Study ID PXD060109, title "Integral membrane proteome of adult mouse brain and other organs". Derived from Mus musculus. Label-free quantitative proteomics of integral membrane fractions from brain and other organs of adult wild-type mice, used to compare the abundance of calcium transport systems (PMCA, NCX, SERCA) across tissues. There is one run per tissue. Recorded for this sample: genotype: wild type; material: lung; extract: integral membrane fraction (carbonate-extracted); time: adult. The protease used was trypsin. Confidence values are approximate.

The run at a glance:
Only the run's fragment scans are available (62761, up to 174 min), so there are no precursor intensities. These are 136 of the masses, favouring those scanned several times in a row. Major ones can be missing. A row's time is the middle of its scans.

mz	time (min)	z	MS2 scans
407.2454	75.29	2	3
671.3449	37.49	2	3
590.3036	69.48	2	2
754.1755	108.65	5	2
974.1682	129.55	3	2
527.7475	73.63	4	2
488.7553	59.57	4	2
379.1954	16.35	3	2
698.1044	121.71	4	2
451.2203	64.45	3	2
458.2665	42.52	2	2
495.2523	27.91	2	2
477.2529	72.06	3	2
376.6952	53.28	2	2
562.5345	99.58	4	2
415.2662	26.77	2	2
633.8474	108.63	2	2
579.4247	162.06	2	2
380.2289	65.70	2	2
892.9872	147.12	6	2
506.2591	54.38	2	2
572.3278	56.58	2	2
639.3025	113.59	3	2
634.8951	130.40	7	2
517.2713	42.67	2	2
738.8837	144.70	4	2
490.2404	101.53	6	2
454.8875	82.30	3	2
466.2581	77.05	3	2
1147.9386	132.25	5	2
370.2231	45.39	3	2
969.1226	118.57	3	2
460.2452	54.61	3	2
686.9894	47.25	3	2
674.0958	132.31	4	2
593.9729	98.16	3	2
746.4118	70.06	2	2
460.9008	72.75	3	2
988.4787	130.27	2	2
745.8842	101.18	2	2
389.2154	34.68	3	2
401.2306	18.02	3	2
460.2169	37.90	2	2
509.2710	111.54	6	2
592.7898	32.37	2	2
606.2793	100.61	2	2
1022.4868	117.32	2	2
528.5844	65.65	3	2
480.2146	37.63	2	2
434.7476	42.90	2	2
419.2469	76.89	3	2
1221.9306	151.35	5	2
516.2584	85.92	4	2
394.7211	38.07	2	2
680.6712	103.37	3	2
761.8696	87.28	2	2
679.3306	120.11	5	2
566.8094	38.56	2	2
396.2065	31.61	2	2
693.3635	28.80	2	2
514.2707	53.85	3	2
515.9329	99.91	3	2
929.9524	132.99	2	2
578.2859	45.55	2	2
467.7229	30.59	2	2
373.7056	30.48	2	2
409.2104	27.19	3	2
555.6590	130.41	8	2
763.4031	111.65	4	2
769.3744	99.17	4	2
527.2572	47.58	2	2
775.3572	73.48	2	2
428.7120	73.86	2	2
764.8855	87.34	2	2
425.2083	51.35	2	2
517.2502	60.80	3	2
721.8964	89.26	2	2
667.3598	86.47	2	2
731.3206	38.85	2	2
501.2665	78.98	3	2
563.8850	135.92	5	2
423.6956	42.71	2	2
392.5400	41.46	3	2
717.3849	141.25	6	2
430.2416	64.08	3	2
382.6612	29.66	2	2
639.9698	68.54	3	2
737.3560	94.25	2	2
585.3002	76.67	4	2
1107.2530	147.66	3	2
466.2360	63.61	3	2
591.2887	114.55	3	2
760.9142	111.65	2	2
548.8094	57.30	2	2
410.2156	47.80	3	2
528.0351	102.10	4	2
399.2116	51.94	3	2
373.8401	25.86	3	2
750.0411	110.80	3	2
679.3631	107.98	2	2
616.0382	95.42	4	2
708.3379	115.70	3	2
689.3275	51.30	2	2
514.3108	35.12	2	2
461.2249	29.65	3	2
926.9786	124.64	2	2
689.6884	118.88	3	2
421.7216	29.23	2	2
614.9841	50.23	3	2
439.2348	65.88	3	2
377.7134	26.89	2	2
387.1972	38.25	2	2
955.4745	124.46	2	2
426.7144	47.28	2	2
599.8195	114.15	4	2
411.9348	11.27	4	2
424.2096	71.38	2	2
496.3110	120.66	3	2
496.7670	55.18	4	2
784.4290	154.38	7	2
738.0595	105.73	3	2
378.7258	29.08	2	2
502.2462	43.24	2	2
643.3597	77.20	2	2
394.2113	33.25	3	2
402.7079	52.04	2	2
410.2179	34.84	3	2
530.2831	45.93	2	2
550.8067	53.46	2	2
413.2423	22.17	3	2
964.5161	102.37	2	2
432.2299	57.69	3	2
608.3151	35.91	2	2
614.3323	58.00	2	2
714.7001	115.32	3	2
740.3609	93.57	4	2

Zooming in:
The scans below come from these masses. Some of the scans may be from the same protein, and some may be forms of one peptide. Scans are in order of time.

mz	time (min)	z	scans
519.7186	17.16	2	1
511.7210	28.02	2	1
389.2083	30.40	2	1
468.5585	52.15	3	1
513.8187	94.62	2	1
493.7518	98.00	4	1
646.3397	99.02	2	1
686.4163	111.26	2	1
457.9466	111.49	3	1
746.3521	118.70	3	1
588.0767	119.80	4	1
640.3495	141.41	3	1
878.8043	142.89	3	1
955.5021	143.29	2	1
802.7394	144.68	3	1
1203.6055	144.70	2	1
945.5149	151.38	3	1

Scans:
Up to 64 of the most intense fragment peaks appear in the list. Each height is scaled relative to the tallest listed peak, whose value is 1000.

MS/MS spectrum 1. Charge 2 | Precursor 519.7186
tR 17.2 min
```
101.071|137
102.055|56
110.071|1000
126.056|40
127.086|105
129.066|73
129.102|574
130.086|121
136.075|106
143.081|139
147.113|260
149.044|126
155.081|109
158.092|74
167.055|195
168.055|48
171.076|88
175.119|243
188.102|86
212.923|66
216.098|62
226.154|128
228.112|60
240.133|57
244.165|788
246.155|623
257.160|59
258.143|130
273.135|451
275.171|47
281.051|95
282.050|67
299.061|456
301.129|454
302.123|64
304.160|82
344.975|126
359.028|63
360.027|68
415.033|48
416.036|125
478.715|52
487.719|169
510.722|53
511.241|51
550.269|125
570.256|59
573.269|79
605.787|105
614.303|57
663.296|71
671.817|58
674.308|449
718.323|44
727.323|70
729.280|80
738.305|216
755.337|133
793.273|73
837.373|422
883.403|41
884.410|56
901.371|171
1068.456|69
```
Identified fragments: 175.119 (y(1) +R), 246.155 (y(2) +A), 738.305 (y(6)), 901.371 (y(7) +Y), 301.129 (b(2) +HY), 793.273 (b(6)), 158.092 (y(1)-NH3), 674.308 (y(6)-CH4SO), 837.373 (y(7)-CH4SO), 729.280 (b(6)-CH4SO), 273.135 (a(2)), 487.719 (parent-CH4SO^2), 102.055 (Imm-E), 110.071 (Imm-H), 136.075 (Imm-Y)
Plausible peptides:
1. HYTEM(ox)DAR 0.95
Protein: Cdc42 effector protein 1 (Cdc42ep1, Q91W92)

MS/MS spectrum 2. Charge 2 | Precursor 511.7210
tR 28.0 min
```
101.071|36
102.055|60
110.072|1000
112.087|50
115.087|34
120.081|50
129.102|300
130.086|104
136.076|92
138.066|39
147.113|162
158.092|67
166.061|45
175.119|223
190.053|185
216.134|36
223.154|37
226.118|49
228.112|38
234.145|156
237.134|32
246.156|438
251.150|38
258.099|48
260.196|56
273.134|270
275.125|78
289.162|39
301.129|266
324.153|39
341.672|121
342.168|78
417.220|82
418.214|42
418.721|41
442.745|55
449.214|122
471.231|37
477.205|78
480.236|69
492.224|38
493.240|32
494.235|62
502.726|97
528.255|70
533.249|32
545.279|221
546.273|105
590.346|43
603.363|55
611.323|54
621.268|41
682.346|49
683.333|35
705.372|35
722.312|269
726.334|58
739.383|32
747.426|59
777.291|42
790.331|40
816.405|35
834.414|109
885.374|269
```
Against scan 1, the neutral mass is about 16.00 Da lighter. Recurring here: that scan's b(2), y(1) and y(2). Moved by the same mass: that scan's b(6) to 777.291, y(6) to 722.312, y(7) to 885.374.
Identified fragments: 175.119 (y(1) +R), 246.156 (y(2) +A), 492.224 (y(4) +MD), 621.268 (y(5) +E), 722.312 (y(6) +T), 885.374 (y(7) +Y), 301.129 (b(2) +HY), 777.291 (b(6)), 158.092 (y(1)-NH3), 273.134 (a(2)), 102.055 (Imm-E), 110.072 (Imm-H), 112.087 (Imm-R-NH3), 136.076 (Imm-Y)
Plausible peptides:
1. HYTEMDAR 0.99
Protein: Cdc42 effector protein 1 (Cdc42ep1, Q91W92)

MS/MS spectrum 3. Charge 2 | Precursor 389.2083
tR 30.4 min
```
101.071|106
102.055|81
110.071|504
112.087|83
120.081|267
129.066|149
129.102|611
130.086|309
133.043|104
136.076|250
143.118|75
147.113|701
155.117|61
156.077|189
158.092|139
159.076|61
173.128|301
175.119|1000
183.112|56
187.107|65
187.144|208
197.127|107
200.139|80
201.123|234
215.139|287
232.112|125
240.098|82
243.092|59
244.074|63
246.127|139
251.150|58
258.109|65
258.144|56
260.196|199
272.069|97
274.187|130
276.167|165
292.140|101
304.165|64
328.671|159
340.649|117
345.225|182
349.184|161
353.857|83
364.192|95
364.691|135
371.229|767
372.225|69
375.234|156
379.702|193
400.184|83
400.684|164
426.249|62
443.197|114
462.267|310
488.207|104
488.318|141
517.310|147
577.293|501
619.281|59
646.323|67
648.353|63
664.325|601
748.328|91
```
Identified fragments: 175.119 (y(1) +R), 349.184 (y(3) +SS), 462.267 (y(4) +L), 577.293 (y(5) +D), 664.325 (y(6) +S), 201.123 (b(2) +LS), 158.092 (y(1)-NH3), 183.112 (b(2)-H2O), 173.128 (a(2)), 112.087 (Imm-R-NH3)
Plausible peptides:
1. LSDLSSR 0.98
Protein: LIM and senescent cell antigen-like-containing domain protein 2 (Lims2, Q91XD2)

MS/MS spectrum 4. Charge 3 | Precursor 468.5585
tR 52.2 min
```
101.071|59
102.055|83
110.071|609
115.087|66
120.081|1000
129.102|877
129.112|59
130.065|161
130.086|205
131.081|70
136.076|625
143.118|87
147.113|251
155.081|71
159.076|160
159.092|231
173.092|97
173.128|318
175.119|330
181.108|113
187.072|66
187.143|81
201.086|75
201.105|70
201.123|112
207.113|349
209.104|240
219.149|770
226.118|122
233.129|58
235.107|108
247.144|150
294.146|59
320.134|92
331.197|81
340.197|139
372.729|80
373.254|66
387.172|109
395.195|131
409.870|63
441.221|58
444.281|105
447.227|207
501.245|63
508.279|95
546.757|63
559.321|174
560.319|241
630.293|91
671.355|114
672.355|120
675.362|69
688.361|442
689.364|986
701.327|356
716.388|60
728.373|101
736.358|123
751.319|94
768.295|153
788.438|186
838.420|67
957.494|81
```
Identified fragments: 147.113 (y(1) +K), 294.146 (y(2) +M(ox)), 395.195 (y(3) +T), 508.279 (y(4) +I), 209.104 (b(2) +HA), 768.295 (b(6)), 129.102 (y(1)-H2O), 130.086 (y(1)-NH3), 331.197 (y(3)-CH4SO), 444.281 (y(4)-CH4SO), 320.134 (b(3)-H2O), 546.757 (b(9)-H2O^2), 181.108 (a(2)), 447.227 (parent-CH4SO^3), 102.055 (Imm-E), 110.071 (Imm-H), 159.092 (Imm-W)
Plausible peptides:
1. HAEEWDKITM(ox)K 0.99
Protein: Amine oxidase [flavin-containing] A (Maoa, Q64133)

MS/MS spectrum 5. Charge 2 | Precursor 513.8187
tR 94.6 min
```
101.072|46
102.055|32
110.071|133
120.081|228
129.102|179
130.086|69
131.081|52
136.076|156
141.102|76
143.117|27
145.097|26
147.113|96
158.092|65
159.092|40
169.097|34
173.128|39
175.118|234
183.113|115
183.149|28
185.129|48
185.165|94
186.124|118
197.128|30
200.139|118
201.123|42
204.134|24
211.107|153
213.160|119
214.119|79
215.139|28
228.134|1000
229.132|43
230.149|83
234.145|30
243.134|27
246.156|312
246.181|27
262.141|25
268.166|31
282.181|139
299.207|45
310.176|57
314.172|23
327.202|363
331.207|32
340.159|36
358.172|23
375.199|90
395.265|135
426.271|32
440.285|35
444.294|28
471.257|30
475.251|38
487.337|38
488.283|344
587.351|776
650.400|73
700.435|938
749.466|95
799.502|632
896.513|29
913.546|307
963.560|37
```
Identified fragments: 175.118 (y(1) +R), 246.156 (y(2) +A), 375.199 (y(3) +E), 488.283 (y(4) +L), 587.351 (y(5) +V), 700.435 (y(6) +L), 799.502 (y(7) +V), 913.546 (y(8) +N), 228.134 (b(2) +IN), 327.202 (b(3) +V), 440.285 (b(4) +L), 158.092 (y(1)-NH3), 229.132 (y(2)-NH3), 358.172 (y(3)-NH3), 471.257 (y(4)-NH3), 896.513 (y(8)-NH3), 211.107 (b(2)-NH3), 310.176 (b(3)-NH3), 200.139 (a(2)), 299.207 (a(3)), 185.165 (VL-CO internal), 186.124 (NV-CO internal), 213.160 (VL internal), 214.119 (NV internal), 215.139 (LE-CO internal), 243.134 (LE internal), 314.172 (LEA internal), 426.271 (NVLV internal), 102.055 (Imm-E)
Plausible peptides:
1. INVLVLEAR 0.99
Protein: Amine oxidase [flavin-containing] A (Maoa, Q64133)

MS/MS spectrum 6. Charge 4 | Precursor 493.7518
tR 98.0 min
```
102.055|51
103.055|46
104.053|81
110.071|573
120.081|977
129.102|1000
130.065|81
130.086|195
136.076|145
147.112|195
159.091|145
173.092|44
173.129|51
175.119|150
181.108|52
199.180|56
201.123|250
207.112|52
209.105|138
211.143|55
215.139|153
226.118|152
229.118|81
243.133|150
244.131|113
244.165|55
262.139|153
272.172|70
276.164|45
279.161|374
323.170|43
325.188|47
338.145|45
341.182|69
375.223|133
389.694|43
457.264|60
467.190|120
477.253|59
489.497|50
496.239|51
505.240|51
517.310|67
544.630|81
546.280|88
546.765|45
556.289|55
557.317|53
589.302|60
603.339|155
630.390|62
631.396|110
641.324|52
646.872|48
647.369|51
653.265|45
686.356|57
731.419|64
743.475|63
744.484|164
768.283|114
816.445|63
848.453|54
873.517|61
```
Compared with scan 4, the neutral mass is about 568.32 Da heavier. Recurring here: that scan's b(2), b(6) and y(1).
Identified fragments: 147.112 (y(1) +K), 262.139 (y(2) +D), 375.223 (y(3) +I), 603.339 (y(5) +DL), 731.419 (y(6) +K), 209.105 (b(2) +HA), 338.145 (b(3) +E), 467.190 (b(4) +E), 653.265 (b(5) +W), 768.283 (b(6) +D), 505.240 (b(8)^2 +KI), 129.102 (y(1)-H2O), 130.086 (y(1)-NH3), 244.131 (y(2)-H2O), 496.239 (b(8)-H2O^2), 546.765 (b(9)-H2O^2), 181.108 (a(2)), 489.497 (parent-NH3^4), 102.055 (Imm-E), 104.053 (Imm-M), 110.071 (Imm-H), 159.091 (Imm-W)
Plausible peptides:
1. HAEEWDKITMKDLIDK 0.99
Protein: Amine oxidase [flavin-containing] A (Maoa, Q64133)

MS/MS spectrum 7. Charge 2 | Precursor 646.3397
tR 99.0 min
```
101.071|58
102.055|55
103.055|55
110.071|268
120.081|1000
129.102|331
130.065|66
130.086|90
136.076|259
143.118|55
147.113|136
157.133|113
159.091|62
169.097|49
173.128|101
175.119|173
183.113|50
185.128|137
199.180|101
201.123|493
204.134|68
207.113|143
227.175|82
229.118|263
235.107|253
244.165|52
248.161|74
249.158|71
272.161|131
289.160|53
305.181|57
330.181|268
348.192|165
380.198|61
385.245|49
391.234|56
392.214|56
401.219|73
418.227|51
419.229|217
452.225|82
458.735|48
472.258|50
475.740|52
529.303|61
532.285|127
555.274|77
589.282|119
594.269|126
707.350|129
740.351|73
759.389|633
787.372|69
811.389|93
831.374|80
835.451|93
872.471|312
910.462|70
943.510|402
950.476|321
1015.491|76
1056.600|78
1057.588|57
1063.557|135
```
Identified fragments: 147.113 (y(1) +K), 248.161 (y(2) +T), 594.269 (y(4) +C(cam)W), 707.350 (y(5) +I), 835.451 (y(6) +K), 418.227 (y(6)^2), 950.476 (y(7) +D), 475.740 (y(7)^2), 1063.557 (y(8) +I), 532.285 (y(8)^2), 229.118 (b(2) +DL), 129.102 (y(1)-H2O), 130.086 (y(1)-NH3), 201.123 (a(2)), 159.091 (Imm-W)
Plausible peptides:
1. DLIDKIC(cam)WTK 0.99
Protein: Amine oxidase [flavin-containing] A (Maoa, Q64133)
Looks chimeric with: FSIAILGHYNR, charge 2, m/z 645.85; its peaks: 175.119 (y(1)), 235.107 (b(2)), 289.160 (y(2)), 348.192 (b(3)), 419.229 (b(4)), 452.225 (y(3)), 589.282 (y(4)), 759.389 (y(6)), 872.471 (y(7)), 943.510 (y(8)), 1056.600 (y(9))

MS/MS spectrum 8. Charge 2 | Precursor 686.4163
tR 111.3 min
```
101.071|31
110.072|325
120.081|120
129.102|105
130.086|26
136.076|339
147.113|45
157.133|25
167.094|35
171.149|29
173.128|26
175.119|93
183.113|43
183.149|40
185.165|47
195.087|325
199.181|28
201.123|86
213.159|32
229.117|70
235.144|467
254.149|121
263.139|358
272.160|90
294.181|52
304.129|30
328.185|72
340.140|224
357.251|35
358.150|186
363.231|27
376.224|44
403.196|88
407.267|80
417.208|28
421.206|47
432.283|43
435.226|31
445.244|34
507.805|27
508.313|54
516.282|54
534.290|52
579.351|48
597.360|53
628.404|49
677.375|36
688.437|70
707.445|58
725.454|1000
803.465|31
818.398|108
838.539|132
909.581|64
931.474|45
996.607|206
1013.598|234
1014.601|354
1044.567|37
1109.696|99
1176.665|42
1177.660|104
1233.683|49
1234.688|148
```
Identified fragments: 147.113 (y(1) +K), 432.283 (y(4) +LTA), 628.404 (y(6) +PV), 725.454 (y(7) +P), 363.231 (y(7)^2), 838.539 (y(8) +I), 909.581 (y(9) +A), 996.607 (y(10) +S), 1109.696 (y(11) +I), 263.139 (b(2) +YV), 376.224 (b(3) +I), 534.290 (b(5) +SA), 129.102 (y(1)-H2O), 130.086 (y(1)-NH3), 201.123 (y(2)-NH3), 707.445 (y(7)-H2O), 445.244 (b(4)-H2O), 516.282 (b(5)-H2O), 235.144 (a(2)), 185.165 (VI-CO internal), 213.159 (VI internal), 254.149 (ISA-H2O internal), 272.160 (ISA internal), 294.181 (PPV internal), 407.267 (IPPV internal), 508.313 (PPVLT internal), 579.351 (PPVLTA internal), 136.076 (Imm-Y)
Plausible peptides:
1. YVISAIPPVLTAK 0.99
Protein: Amine oxidase [flavin-containing] A (Maoa, Q64133)
Looks chimeric with: HGYPIDLLLSSR, charge 2, m/z 685.88; its peaks: 175.119 (y(1)), 195.087 (b(2)), 358.150 (b(3)), 688.437 (y(6)), 803.465 (y(7)), 1013.598 (y(9)), 1176.665 (y(10)), 1233.683 (y(11))

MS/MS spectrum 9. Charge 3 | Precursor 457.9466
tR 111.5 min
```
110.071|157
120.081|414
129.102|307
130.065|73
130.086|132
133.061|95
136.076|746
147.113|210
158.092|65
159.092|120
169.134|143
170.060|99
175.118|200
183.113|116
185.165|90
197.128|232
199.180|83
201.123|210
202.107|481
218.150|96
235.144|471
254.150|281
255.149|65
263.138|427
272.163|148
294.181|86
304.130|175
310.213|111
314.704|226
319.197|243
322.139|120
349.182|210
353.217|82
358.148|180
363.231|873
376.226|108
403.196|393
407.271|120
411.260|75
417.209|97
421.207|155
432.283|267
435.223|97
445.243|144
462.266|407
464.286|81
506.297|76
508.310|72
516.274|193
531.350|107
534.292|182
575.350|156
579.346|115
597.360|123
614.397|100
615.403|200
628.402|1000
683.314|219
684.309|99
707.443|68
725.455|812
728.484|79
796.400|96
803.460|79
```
The same neutral mass as scan 8, at another charge and at about the same time. The peaks in common include scan 8's b(2), b(3), b(5), y(1), y(4), y(6), y(7) and y(7)^2.
Identified fragments: 147.113 (y(1) +K), 218.150 (y(2) +A), 319.197 (y(3) +T), 432.283 (y(4) +L), 531.350 (y(5) +V), 628.402 (y(6) +P), 314.704 (y(6)^2), 725.455 (y(7) +P), 363.231 (y(7)^2), 263.138 (b(2) +YV), 376.226 (b(3) +I), 534.292 (b(5) +SA), 129.102 (y(1)-H2O), 130.086 (y(1)-NH3), 201.123 (y(2)-NH3), 707.443 (y(7)-H2O), 411.260 (y(8)-NH3^2), 445.243 (b(4)-H2O), 235.144 (a(2)), 506.297 (a(5)), 169.134 (PV-CO internal), 197.128 (PV internal), 254.150 (ISA-H2O internal), 272.163 (ISA internal), 294.181 (PPV internal), 310.213 (PVL internal), 508.310 (PPVLT internal), 579.346 (PPVLTA internal), 136.076 (Imm-Y)
Plausible peptides:
1. YVISAIPPVLTAK 0.99
Protein: Amine oxidase [flavin-containing] A (Maoa, Q64133)
Looks chimeric with: HGYPIDLLLSSR, charge 3, m/z 457.59; its peaks: 175.118 (y(1)), 349.182 (y(3)), 358.148 (b(3)), 462.266 (y(4)), 575.350 (y(5)), 683.314 (b(6)), 796.400 (b(7)), 803.460 (y(7))

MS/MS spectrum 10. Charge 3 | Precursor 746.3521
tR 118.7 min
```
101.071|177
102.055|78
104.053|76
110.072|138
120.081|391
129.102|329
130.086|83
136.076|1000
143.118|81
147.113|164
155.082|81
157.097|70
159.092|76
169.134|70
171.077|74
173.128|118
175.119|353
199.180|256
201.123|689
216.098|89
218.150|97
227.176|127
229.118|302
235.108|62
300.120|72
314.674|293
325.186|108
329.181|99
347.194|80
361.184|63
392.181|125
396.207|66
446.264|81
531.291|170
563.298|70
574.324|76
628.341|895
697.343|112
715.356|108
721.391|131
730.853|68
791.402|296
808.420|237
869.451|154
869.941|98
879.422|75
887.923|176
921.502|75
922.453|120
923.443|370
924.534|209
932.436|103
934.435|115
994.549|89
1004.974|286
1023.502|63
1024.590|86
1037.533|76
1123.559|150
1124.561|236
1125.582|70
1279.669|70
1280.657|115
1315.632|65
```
Identified fragments: none made
Plausible peptides: no peptide assigned
Some peaks fit a peptide that may have been co-isolated: LLDSASQLQGVSDLSFQVEAK, charge 3, m/z 745.72; its peaks: 147.113 (y(1)), 218.150 (y(2)), 227.176 (b(2)), 347.194 (y(3)), 446.264 (y(4)), 574.324 (y(5)), 721.391 (y(6)), 808.420 (y(7)), 921.502 (y(8)), 1123.559 (y(10))

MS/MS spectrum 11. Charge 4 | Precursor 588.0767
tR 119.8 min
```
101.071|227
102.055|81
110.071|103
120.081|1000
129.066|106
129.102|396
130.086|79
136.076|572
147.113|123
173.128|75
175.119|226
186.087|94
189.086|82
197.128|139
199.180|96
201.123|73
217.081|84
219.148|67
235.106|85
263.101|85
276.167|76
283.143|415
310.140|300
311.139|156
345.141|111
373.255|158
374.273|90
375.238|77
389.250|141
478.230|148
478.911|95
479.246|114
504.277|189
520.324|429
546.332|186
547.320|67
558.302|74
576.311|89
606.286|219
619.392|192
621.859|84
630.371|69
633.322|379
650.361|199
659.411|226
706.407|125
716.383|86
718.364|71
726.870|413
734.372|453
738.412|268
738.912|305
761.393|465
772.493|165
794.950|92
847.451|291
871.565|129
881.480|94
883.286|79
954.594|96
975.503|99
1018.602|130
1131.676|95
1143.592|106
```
Identified fragments: 147.113 (y(1) +K), 374.273 (y(3) +KV), 546.332 (y(5) +GD), 659.411 (y(6) +L), 772.493 (y(7) +L), 871.565 (y(8) +V), 1018.602 (y(9) +M(ox)), 1131.676 (y(10) +I), 630.371 (y(11)^2 +Q), 738.412 (y(13)^2 +SE), 794.950 (y(14)^2 +I), 276.167 (b(2) +KF), 375.238 (b(3) +V), 576.311 (b(6) +GGS), 761.393 (b(8) +GQ), 129.102 (y(1)-H2O), 130.086 (y(1)-NH3), 954.594 (y(9)-CH4SO), 621.859 (y(11)-NH3^2), 706.407 (y(13)-CH4SO^2), 558.302 (b(6)-H2O), 345.141 (SEQ internal), 101.071 (Imm-Q), 102.055 (Imm-E), 120.081 (Imm-F), 738.912 (y(13)^2 iso1)
Plausible peptides:
1. KFVGGSGQISEQIM(ox)VLLGDKVK 0.99
Protein: Amine oxidase [flavin-containing] A (Maoa, Q64133)
Looks chimeric with: FYPPDPAQLTEDITR, charge 3, m/z 588.29; its peaks: 175.119 (y(1)), 311.139 (b(2)), 389.250 (y(3)), 504.277 (y(4)), 633.322 (y(5)), 847.451 (y(7)), 975.503 (y(8)), 1143.592 (y(10))

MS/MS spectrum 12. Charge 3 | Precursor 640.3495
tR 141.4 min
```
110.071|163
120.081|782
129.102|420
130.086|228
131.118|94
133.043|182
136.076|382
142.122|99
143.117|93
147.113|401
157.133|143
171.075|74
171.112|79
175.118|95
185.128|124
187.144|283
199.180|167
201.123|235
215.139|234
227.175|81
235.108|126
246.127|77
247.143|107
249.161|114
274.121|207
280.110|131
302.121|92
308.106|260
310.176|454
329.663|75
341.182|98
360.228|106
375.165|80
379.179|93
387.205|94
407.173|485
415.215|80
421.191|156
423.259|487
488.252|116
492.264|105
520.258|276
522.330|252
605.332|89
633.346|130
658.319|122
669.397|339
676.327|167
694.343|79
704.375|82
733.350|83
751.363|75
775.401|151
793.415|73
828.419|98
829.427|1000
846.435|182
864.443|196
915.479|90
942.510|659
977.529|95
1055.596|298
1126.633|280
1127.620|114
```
Identified fragments: 147.113 (y(1) +K), 310.176 (y(2) +Y), 423.259 (y(3) +L), 522.330 (y(4) +V), 669.397 (y(5) +F), 829.427 (y(6) +C(cam)), 415.215 (y(6)^2), 942.510 (y(7) +L), 1055.596 (y(8) +L), 1126.633 (y(9) +A), 215.139 (b(2) +IT), 694.343 (b(7)), 793.415 (b(8) +V), 864.443 (b(9) +A), 977.529 (b(10) +L), 129.102 (y(1)-H2O), 130.086 (y(1)-NH3), 488.252 (b(5)-H2O), 676.327 (b(7)-H2O), 775.401 (b(8)-H2O), 846.435 (b(9)-H2O), 187.144 (a(2)), 143.117 (VA-CO internal), 157.133 (AL-CO internal), 171.112 (VA internal), 185.128 (AL internal), 199.180 (LL-CO internal), 227.175 (LL internal), 235.108 (FS internal), 246.127 (LC(cam)-CO internal), 247.143 (FV internal), 274.121 (LC(cam) internal), 280.110 (C(cam)F-CO internal), 308.106 (C(cam)F internal), 360.228 (FVL internal), 387.205 (LLC(cam) internal), 407.173 (C(cam)FV internal), 421.191 (LC(cam)F internal), 520.258 (LC(cam)FV internal), 120.081 (Imm-F), 133.043 (Imm-C(cam)), 136.076 (Imm-Y)
Plausible peptides:
1. ITGFSTSVALLC(cam)FVLYK 0.99
Protein: Amine oxidase [flavin-containing] A (Maoa, Q64133)

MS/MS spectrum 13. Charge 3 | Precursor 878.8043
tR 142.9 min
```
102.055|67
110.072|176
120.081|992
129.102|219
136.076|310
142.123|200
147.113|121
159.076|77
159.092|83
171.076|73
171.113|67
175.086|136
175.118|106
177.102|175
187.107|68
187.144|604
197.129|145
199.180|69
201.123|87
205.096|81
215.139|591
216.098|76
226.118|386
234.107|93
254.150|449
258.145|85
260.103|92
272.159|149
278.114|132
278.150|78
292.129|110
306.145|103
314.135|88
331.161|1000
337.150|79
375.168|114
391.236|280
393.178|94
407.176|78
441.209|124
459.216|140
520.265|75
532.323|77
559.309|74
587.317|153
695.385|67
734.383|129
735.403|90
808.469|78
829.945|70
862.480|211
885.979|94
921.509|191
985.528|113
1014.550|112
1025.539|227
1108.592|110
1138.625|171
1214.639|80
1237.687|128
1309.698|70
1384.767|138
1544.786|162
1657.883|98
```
Relative to scan 12, the neutral mass is about 715.36 Da heavier. The peaks in common include that scan's b(2). Shifted by that mass: scan 12's y(1) to 862.480 (y(7) here), y(2) to 1025.539 (y(8) here), y(3) to 1138.625 (y(9) here), y(4) to 1237.687 (y(10) here), y(5) to 1384.767 (y(11) here).
Identified fragments: 234.107 (y(2) +QS), 331.161 (y(3) +P), 459.216 (y(4) +Q), 587.317 (y(5) +K), 734.383 (y(6) +F), 862.480 (y(7) +K), 1025.539 (y(8) +Y), 1138.625 (y(9) +L), 1237.687 (y(10) +V), 1384.767 (y(11) +F), 1544.786 (y(12) +C(cam)), 1657.883 (y(13) +L), 885.979 (y(14)^2 +L), 921.509 (y(15)^2 +A), 1014.550 (y(17)^2 +SV), 1108.592 (y(19)^2 +ST), 215.139 (b(2) +IT), 272.159 (b(3) +G), 216.098 (y(2)-H2O), 314.135 (y(3)-NH3), 441.209 (y(4)-H2O), 197.129 (b(2)-H2O), 254.150 (b(3)-H2O), 187.144 (a(2)), 159.076 (TG internal), 171.113 (VA internal), 177.102 (GF-CO internal), 187.107 (SV internal), 205.096 (GF internal), 226.118 (QP internal), 258.145 (SVA internal), 292.129 (GFS internal), 306.145 (TGF internal), 393.178 (TGFS internal), 407.176 (C(cam)FV internal), 532.323 (KFKQ internal), 120.081 (Imm-F), 136.076 (Imm-Y)
Plausible peptides:
1. ITGFSTSVALLC(cam)FVLYKFKQPQS 0.99
Protein: Amine oxidase [flavin-containing] A (Maoa, Q64133)

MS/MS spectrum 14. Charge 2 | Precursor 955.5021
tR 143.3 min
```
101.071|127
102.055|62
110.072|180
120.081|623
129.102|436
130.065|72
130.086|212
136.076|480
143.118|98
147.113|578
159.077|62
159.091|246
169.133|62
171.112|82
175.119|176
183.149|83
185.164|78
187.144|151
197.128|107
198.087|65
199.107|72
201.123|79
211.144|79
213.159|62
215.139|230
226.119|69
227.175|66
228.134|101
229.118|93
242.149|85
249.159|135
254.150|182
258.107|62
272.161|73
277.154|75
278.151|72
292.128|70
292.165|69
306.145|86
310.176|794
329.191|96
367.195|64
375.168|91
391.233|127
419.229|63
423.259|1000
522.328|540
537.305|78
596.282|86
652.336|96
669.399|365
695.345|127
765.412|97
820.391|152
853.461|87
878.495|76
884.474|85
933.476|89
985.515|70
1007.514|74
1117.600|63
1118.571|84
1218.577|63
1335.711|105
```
Relative to scan 12, this peptide measures about 9.04 Da lighter. Recurring here: scan 12's b(2), y(1), y(2), y(3), y(4) and y(5). Shifted by that mass: scan 12's y(6) to 820.391, y(7) to 933.476, y(9) to 1117.600.
Identified fragments: 147.113 (y(1) +K), 310.176 (y(2) +Y), 423.259 (y(3) +L), 522.328 (y(4) +V), 669.399 (y(5) +F), 820.391 (y(6) +C(triox)), 933.476 (y(7) +L), 1117.600 (y(9) +AL), 215.139 (b(2) +IT), 272.161 (b(3) +G), 419.229 (b(4) +F), 129.102 (y(1)-H2O), 130.086 (y(1)-NH3), 292.165 (y(2)-H2O), 197.128 (b(2)-H2O), 254.150 (b(3)-H2O), 187.144 (a(2)), 391.233 (a(4)), 143.118 (VA-CO internal), 159.077 (TG internal), 171.112 (VA internal), 185.164 (VL-CO internal), 213.159 (VL internal), 227.175 (LL internal), 249.159 (LY-CO internal), 277.154 (LY internal), 292.128 (GFS internal), 306.145 (TGF internal), 120.081 (Imm-F), 136.076 (Imm-Y)
Plausible peptides:
1. ITGFSTSVALLC(triox)FVLYK 0.90
Protein: Amine oxidase [flavin-containing] A (Maoa, Q64133)

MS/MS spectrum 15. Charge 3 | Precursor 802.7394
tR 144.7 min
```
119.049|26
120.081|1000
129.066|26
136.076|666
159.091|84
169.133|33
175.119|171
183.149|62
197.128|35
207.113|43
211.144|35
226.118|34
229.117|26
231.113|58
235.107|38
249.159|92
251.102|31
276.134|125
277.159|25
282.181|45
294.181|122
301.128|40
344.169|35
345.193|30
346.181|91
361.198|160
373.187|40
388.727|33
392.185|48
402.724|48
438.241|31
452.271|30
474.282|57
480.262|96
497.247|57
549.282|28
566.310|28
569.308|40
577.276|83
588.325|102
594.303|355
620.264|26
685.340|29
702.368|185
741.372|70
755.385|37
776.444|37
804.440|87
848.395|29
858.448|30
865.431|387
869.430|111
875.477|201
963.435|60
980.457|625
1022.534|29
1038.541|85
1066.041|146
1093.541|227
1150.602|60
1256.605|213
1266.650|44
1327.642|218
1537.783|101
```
Identified fragments: 175.119 (y(1) +R), 361.198 (y(2) +W), 474.282 (y(3) +L), 588.325 (y(4) +N), 702.368 (y(5) +N), 865.431 (y(6) +Y), 980.457 (y(7) +D), 1093.541 (y(8) +L), 1256.605 (y(9) +Y), 1327.642 (y(10) +A), 1537.783 (y(12) +PL), 1066.041 (y(17)^2), 129.066 (b(2) +GA), 276.134 (b(3) +F), 373.187 (b(4) +P), 569.308 (b(6) +PV), 755.385 (b(7) +W), 869.430 (b(8) +N), 1150.602 (b(11) +PLA), 344.169 (y(2)-NH3), 685.340 (y(5)-NH3), 963.435 (y(7)-NH3), 345.193 (a(4)), 169.133 (PV-CO internal), 183.149 (PL-CO internal), 197.128 (PV internal), 207.113 (AY-CO internal), 211.144 (PL internal), 229.117 (LD internal), 235.107 (AY internal), 282.181 (PLA internal), 294.181 (PPV internal), 301.128 (WN internal), 480.262 (PPVW internal), 497.247 (PVWN internal), 594.303 (PPVWN internal), 120.081 (Imm-F), 136.076 (Imm-Y), 159.091 (Imm-W)
Plausible peptides:
1. GAFPPVWNPLAYLDYNNLWR 0.99
Protein: Amine oxidase [flavin-containing] A (Maoa, Q64133)

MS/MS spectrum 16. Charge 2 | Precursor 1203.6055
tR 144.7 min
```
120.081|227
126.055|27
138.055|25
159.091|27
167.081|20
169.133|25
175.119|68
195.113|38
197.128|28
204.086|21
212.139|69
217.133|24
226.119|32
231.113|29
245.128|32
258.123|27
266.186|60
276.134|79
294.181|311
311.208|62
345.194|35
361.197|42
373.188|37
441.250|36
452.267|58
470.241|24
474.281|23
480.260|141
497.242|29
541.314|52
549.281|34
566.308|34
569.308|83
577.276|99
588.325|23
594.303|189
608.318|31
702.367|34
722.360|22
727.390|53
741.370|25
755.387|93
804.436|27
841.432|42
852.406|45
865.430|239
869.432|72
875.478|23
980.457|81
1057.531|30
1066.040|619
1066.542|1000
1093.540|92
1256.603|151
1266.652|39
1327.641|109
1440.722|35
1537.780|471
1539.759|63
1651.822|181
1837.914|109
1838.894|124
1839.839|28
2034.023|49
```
Same neutral mass as scan 15, at another charge and at about the same time. The peaks in common include that scan's y(5), y(6), y(7), y(8), y(9), y(10), y(12) and y(17)^2.
Identified fragments: 175.119 (y(1) +R), 361.197 (y(2) +W), 474.281 (y(3) +L), 588.325 (y(4) +N), 702.367 (y(5) +N), 865.430 (y(6) +Y), 980.457 (y(7) +D), 1093.540 (y(8) +L), 1256.603 (y(9) +Y), 1327.641 (y(10) +A), 1440.722 (y(11) +L), 1537.780 (y(12) +P), 1651.822 (y(13) +N), 1837.914 (y(14) +W), 2034.023 (y(16) +PV), 1066.040 (y(17)^2 +P), 276.134 (b(3) +GAF), 373.188 (b(4) +P), 470.241 (b(5) +P), 569.308 (b(6) +V), 755.387 (b(7) +W), 869.432 (b(8) +N), 1057.531 (y(17)-NH3^2), 258.123 (b(3)-H2O), 852.406 (b(8)-NH3), 345.194 (a(4)), 541.314 (a(6)), 727.390 (a(7)), 841.432 (a(8)), 169.133 (PV-CO internal), 195.113 (PP internal), 197.128 (PV internal), 217.133 (FP-CO internal), 245.128 (FP internal), 294.181 (PPV internal), 441.250 (FPPV internal), 480.260 (PPVW internal), 594.303 (PPVWN internal), 120.081 (Imm-F), 159.091 (Imm-W), 1066.542 (y(17)^2 iso1)
Plausible peptides:
1. GAFPPVWNPLAYLDYNNLWR 0.99
Protein: Amine oxidase [flavin-containing] A (Maoa, Q64133)

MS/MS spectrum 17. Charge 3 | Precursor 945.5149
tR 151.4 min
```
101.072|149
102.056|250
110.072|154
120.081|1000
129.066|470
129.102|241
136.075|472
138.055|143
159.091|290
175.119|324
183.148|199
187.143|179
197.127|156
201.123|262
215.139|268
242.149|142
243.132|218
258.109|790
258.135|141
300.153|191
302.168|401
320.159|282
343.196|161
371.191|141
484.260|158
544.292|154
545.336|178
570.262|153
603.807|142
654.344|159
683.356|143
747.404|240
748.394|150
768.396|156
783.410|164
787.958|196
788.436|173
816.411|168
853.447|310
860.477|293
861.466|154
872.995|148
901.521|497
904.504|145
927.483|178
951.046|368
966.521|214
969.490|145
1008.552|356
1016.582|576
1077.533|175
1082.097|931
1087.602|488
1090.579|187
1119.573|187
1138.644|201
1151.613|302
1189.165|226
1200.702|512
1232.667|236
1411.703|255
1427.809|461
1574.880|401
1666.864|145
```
Identified fragments: 545.336 (y(4)), 747.404 (y(6) +SD), 860.477 (y(7) +I), 1016.582 (y(9) +GV), 1087.602 (y(10) +A), 1200.702 (y(11) +L), 1427.809 (y(14) +GGI), 1574.880 (y(15) +F), 787.958 (y(15)^2), 872.995 (y(17)^2 +GI), 901.521 (y(18)^2 +G), 951.046 (y(19)^2 +V), 1008.552 (y(20)^2 +D), 1082.097 (y(21)^2 +F), 1138.644 (y(22)^2 +L), 1189.165 (y(23)^2 +T), 1232.667 (y(24)^2 +S), 129.066 (b(2) +AG), 258.109 (b(3) +E), 371.191 (b(4) +L), 129.102 (y(1)-H2O), 654.344 (b(7)-H2O), 101.072 (a(2)), 343.196 (a(4)), 187.143 (TL-CO internal), 197.127 (TL-H2O internal), 201.123 (LS internal), 215.139 (TL internal), 242.149 (LAG internal), 243.132 (EL internal), 300.153 (GEL internal), 302.168 (LST internal), 102.056 (Imm-E), 120.081 (Imm-F)
Plausible peptides:
1. AGELSTLFDVGGIFGGILAGVISDRLEK 0.99
Protein: Glucose-6-phosphate exchanger SLC37A1 (Slc37a1, Q8R070)
Looks chimeric with: AFTLYSLMQAALLC(cam)VNAIAVLHEER, charge 3, m/z 945.16; its peaks: 175.119 (y(1)), 320.159 (b(3)), 570.262 (y(4)), 853.447 (y(7)), 1151.613 (y(10))

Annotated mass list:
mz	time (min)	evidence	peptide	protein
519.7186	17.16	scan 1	HYTEM(ox)DAR	Cdc42ep1
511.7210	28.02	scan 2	HYTEMDAR	Cdc42ep1
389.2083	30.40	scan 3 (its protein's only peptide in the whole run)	LSDLSSR	Lims2 (rests on one peptide)
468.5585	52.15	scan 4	HAEEWDKITM(ox)K	Maoa
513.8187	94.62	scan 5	INVLVLEAR	Maoa
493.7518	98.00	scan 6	HAEEWDKITMKDLIDK	Maoa
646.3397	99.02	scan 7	DLIDKIC(cam)WTK	Maoa
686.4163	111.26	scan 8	YVISAIPPVLTAK	Maoa
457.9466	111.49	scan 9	YVISAIPPVLTAK	Maoa
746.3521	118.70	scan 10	no label	-
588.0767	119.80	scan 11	KFVGGSGQISEQIM(ox)VLLGDKVK	Maoa
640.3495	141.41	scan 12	ITGFSTSVALLC(cam)FVLYK	Maoa
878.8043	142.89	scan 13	ITGFSTSVALLC(cam)FVLYKFKQPQS	Maoa
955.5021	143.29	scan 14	ITGFSTSVALLC(triox)FVLYK	Maoa
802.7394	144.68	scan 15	GAFPPVWNPLAYLDYNNLWR	Maoa
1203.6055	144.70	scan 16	GAFPPVWNPLAYLDYNNLWR	Maoa
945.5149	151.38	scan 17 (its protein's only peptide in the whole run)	AGELSTLFDVGGIFGGILAGVISDRLEK	Slc37a1 (rests on one peptide)

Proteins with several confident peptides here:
- Scans 4, 5, 6, 7, 8, 9, 11, 12, 13, 14, 15 and 16: 9 peptides of Amine oxidase [flavin-containing] A (Maoa, Q64133). These scans cover residues 37-45, 110-129, 148-168, 218-239, 268-280 and 504-526 of its 526 residues.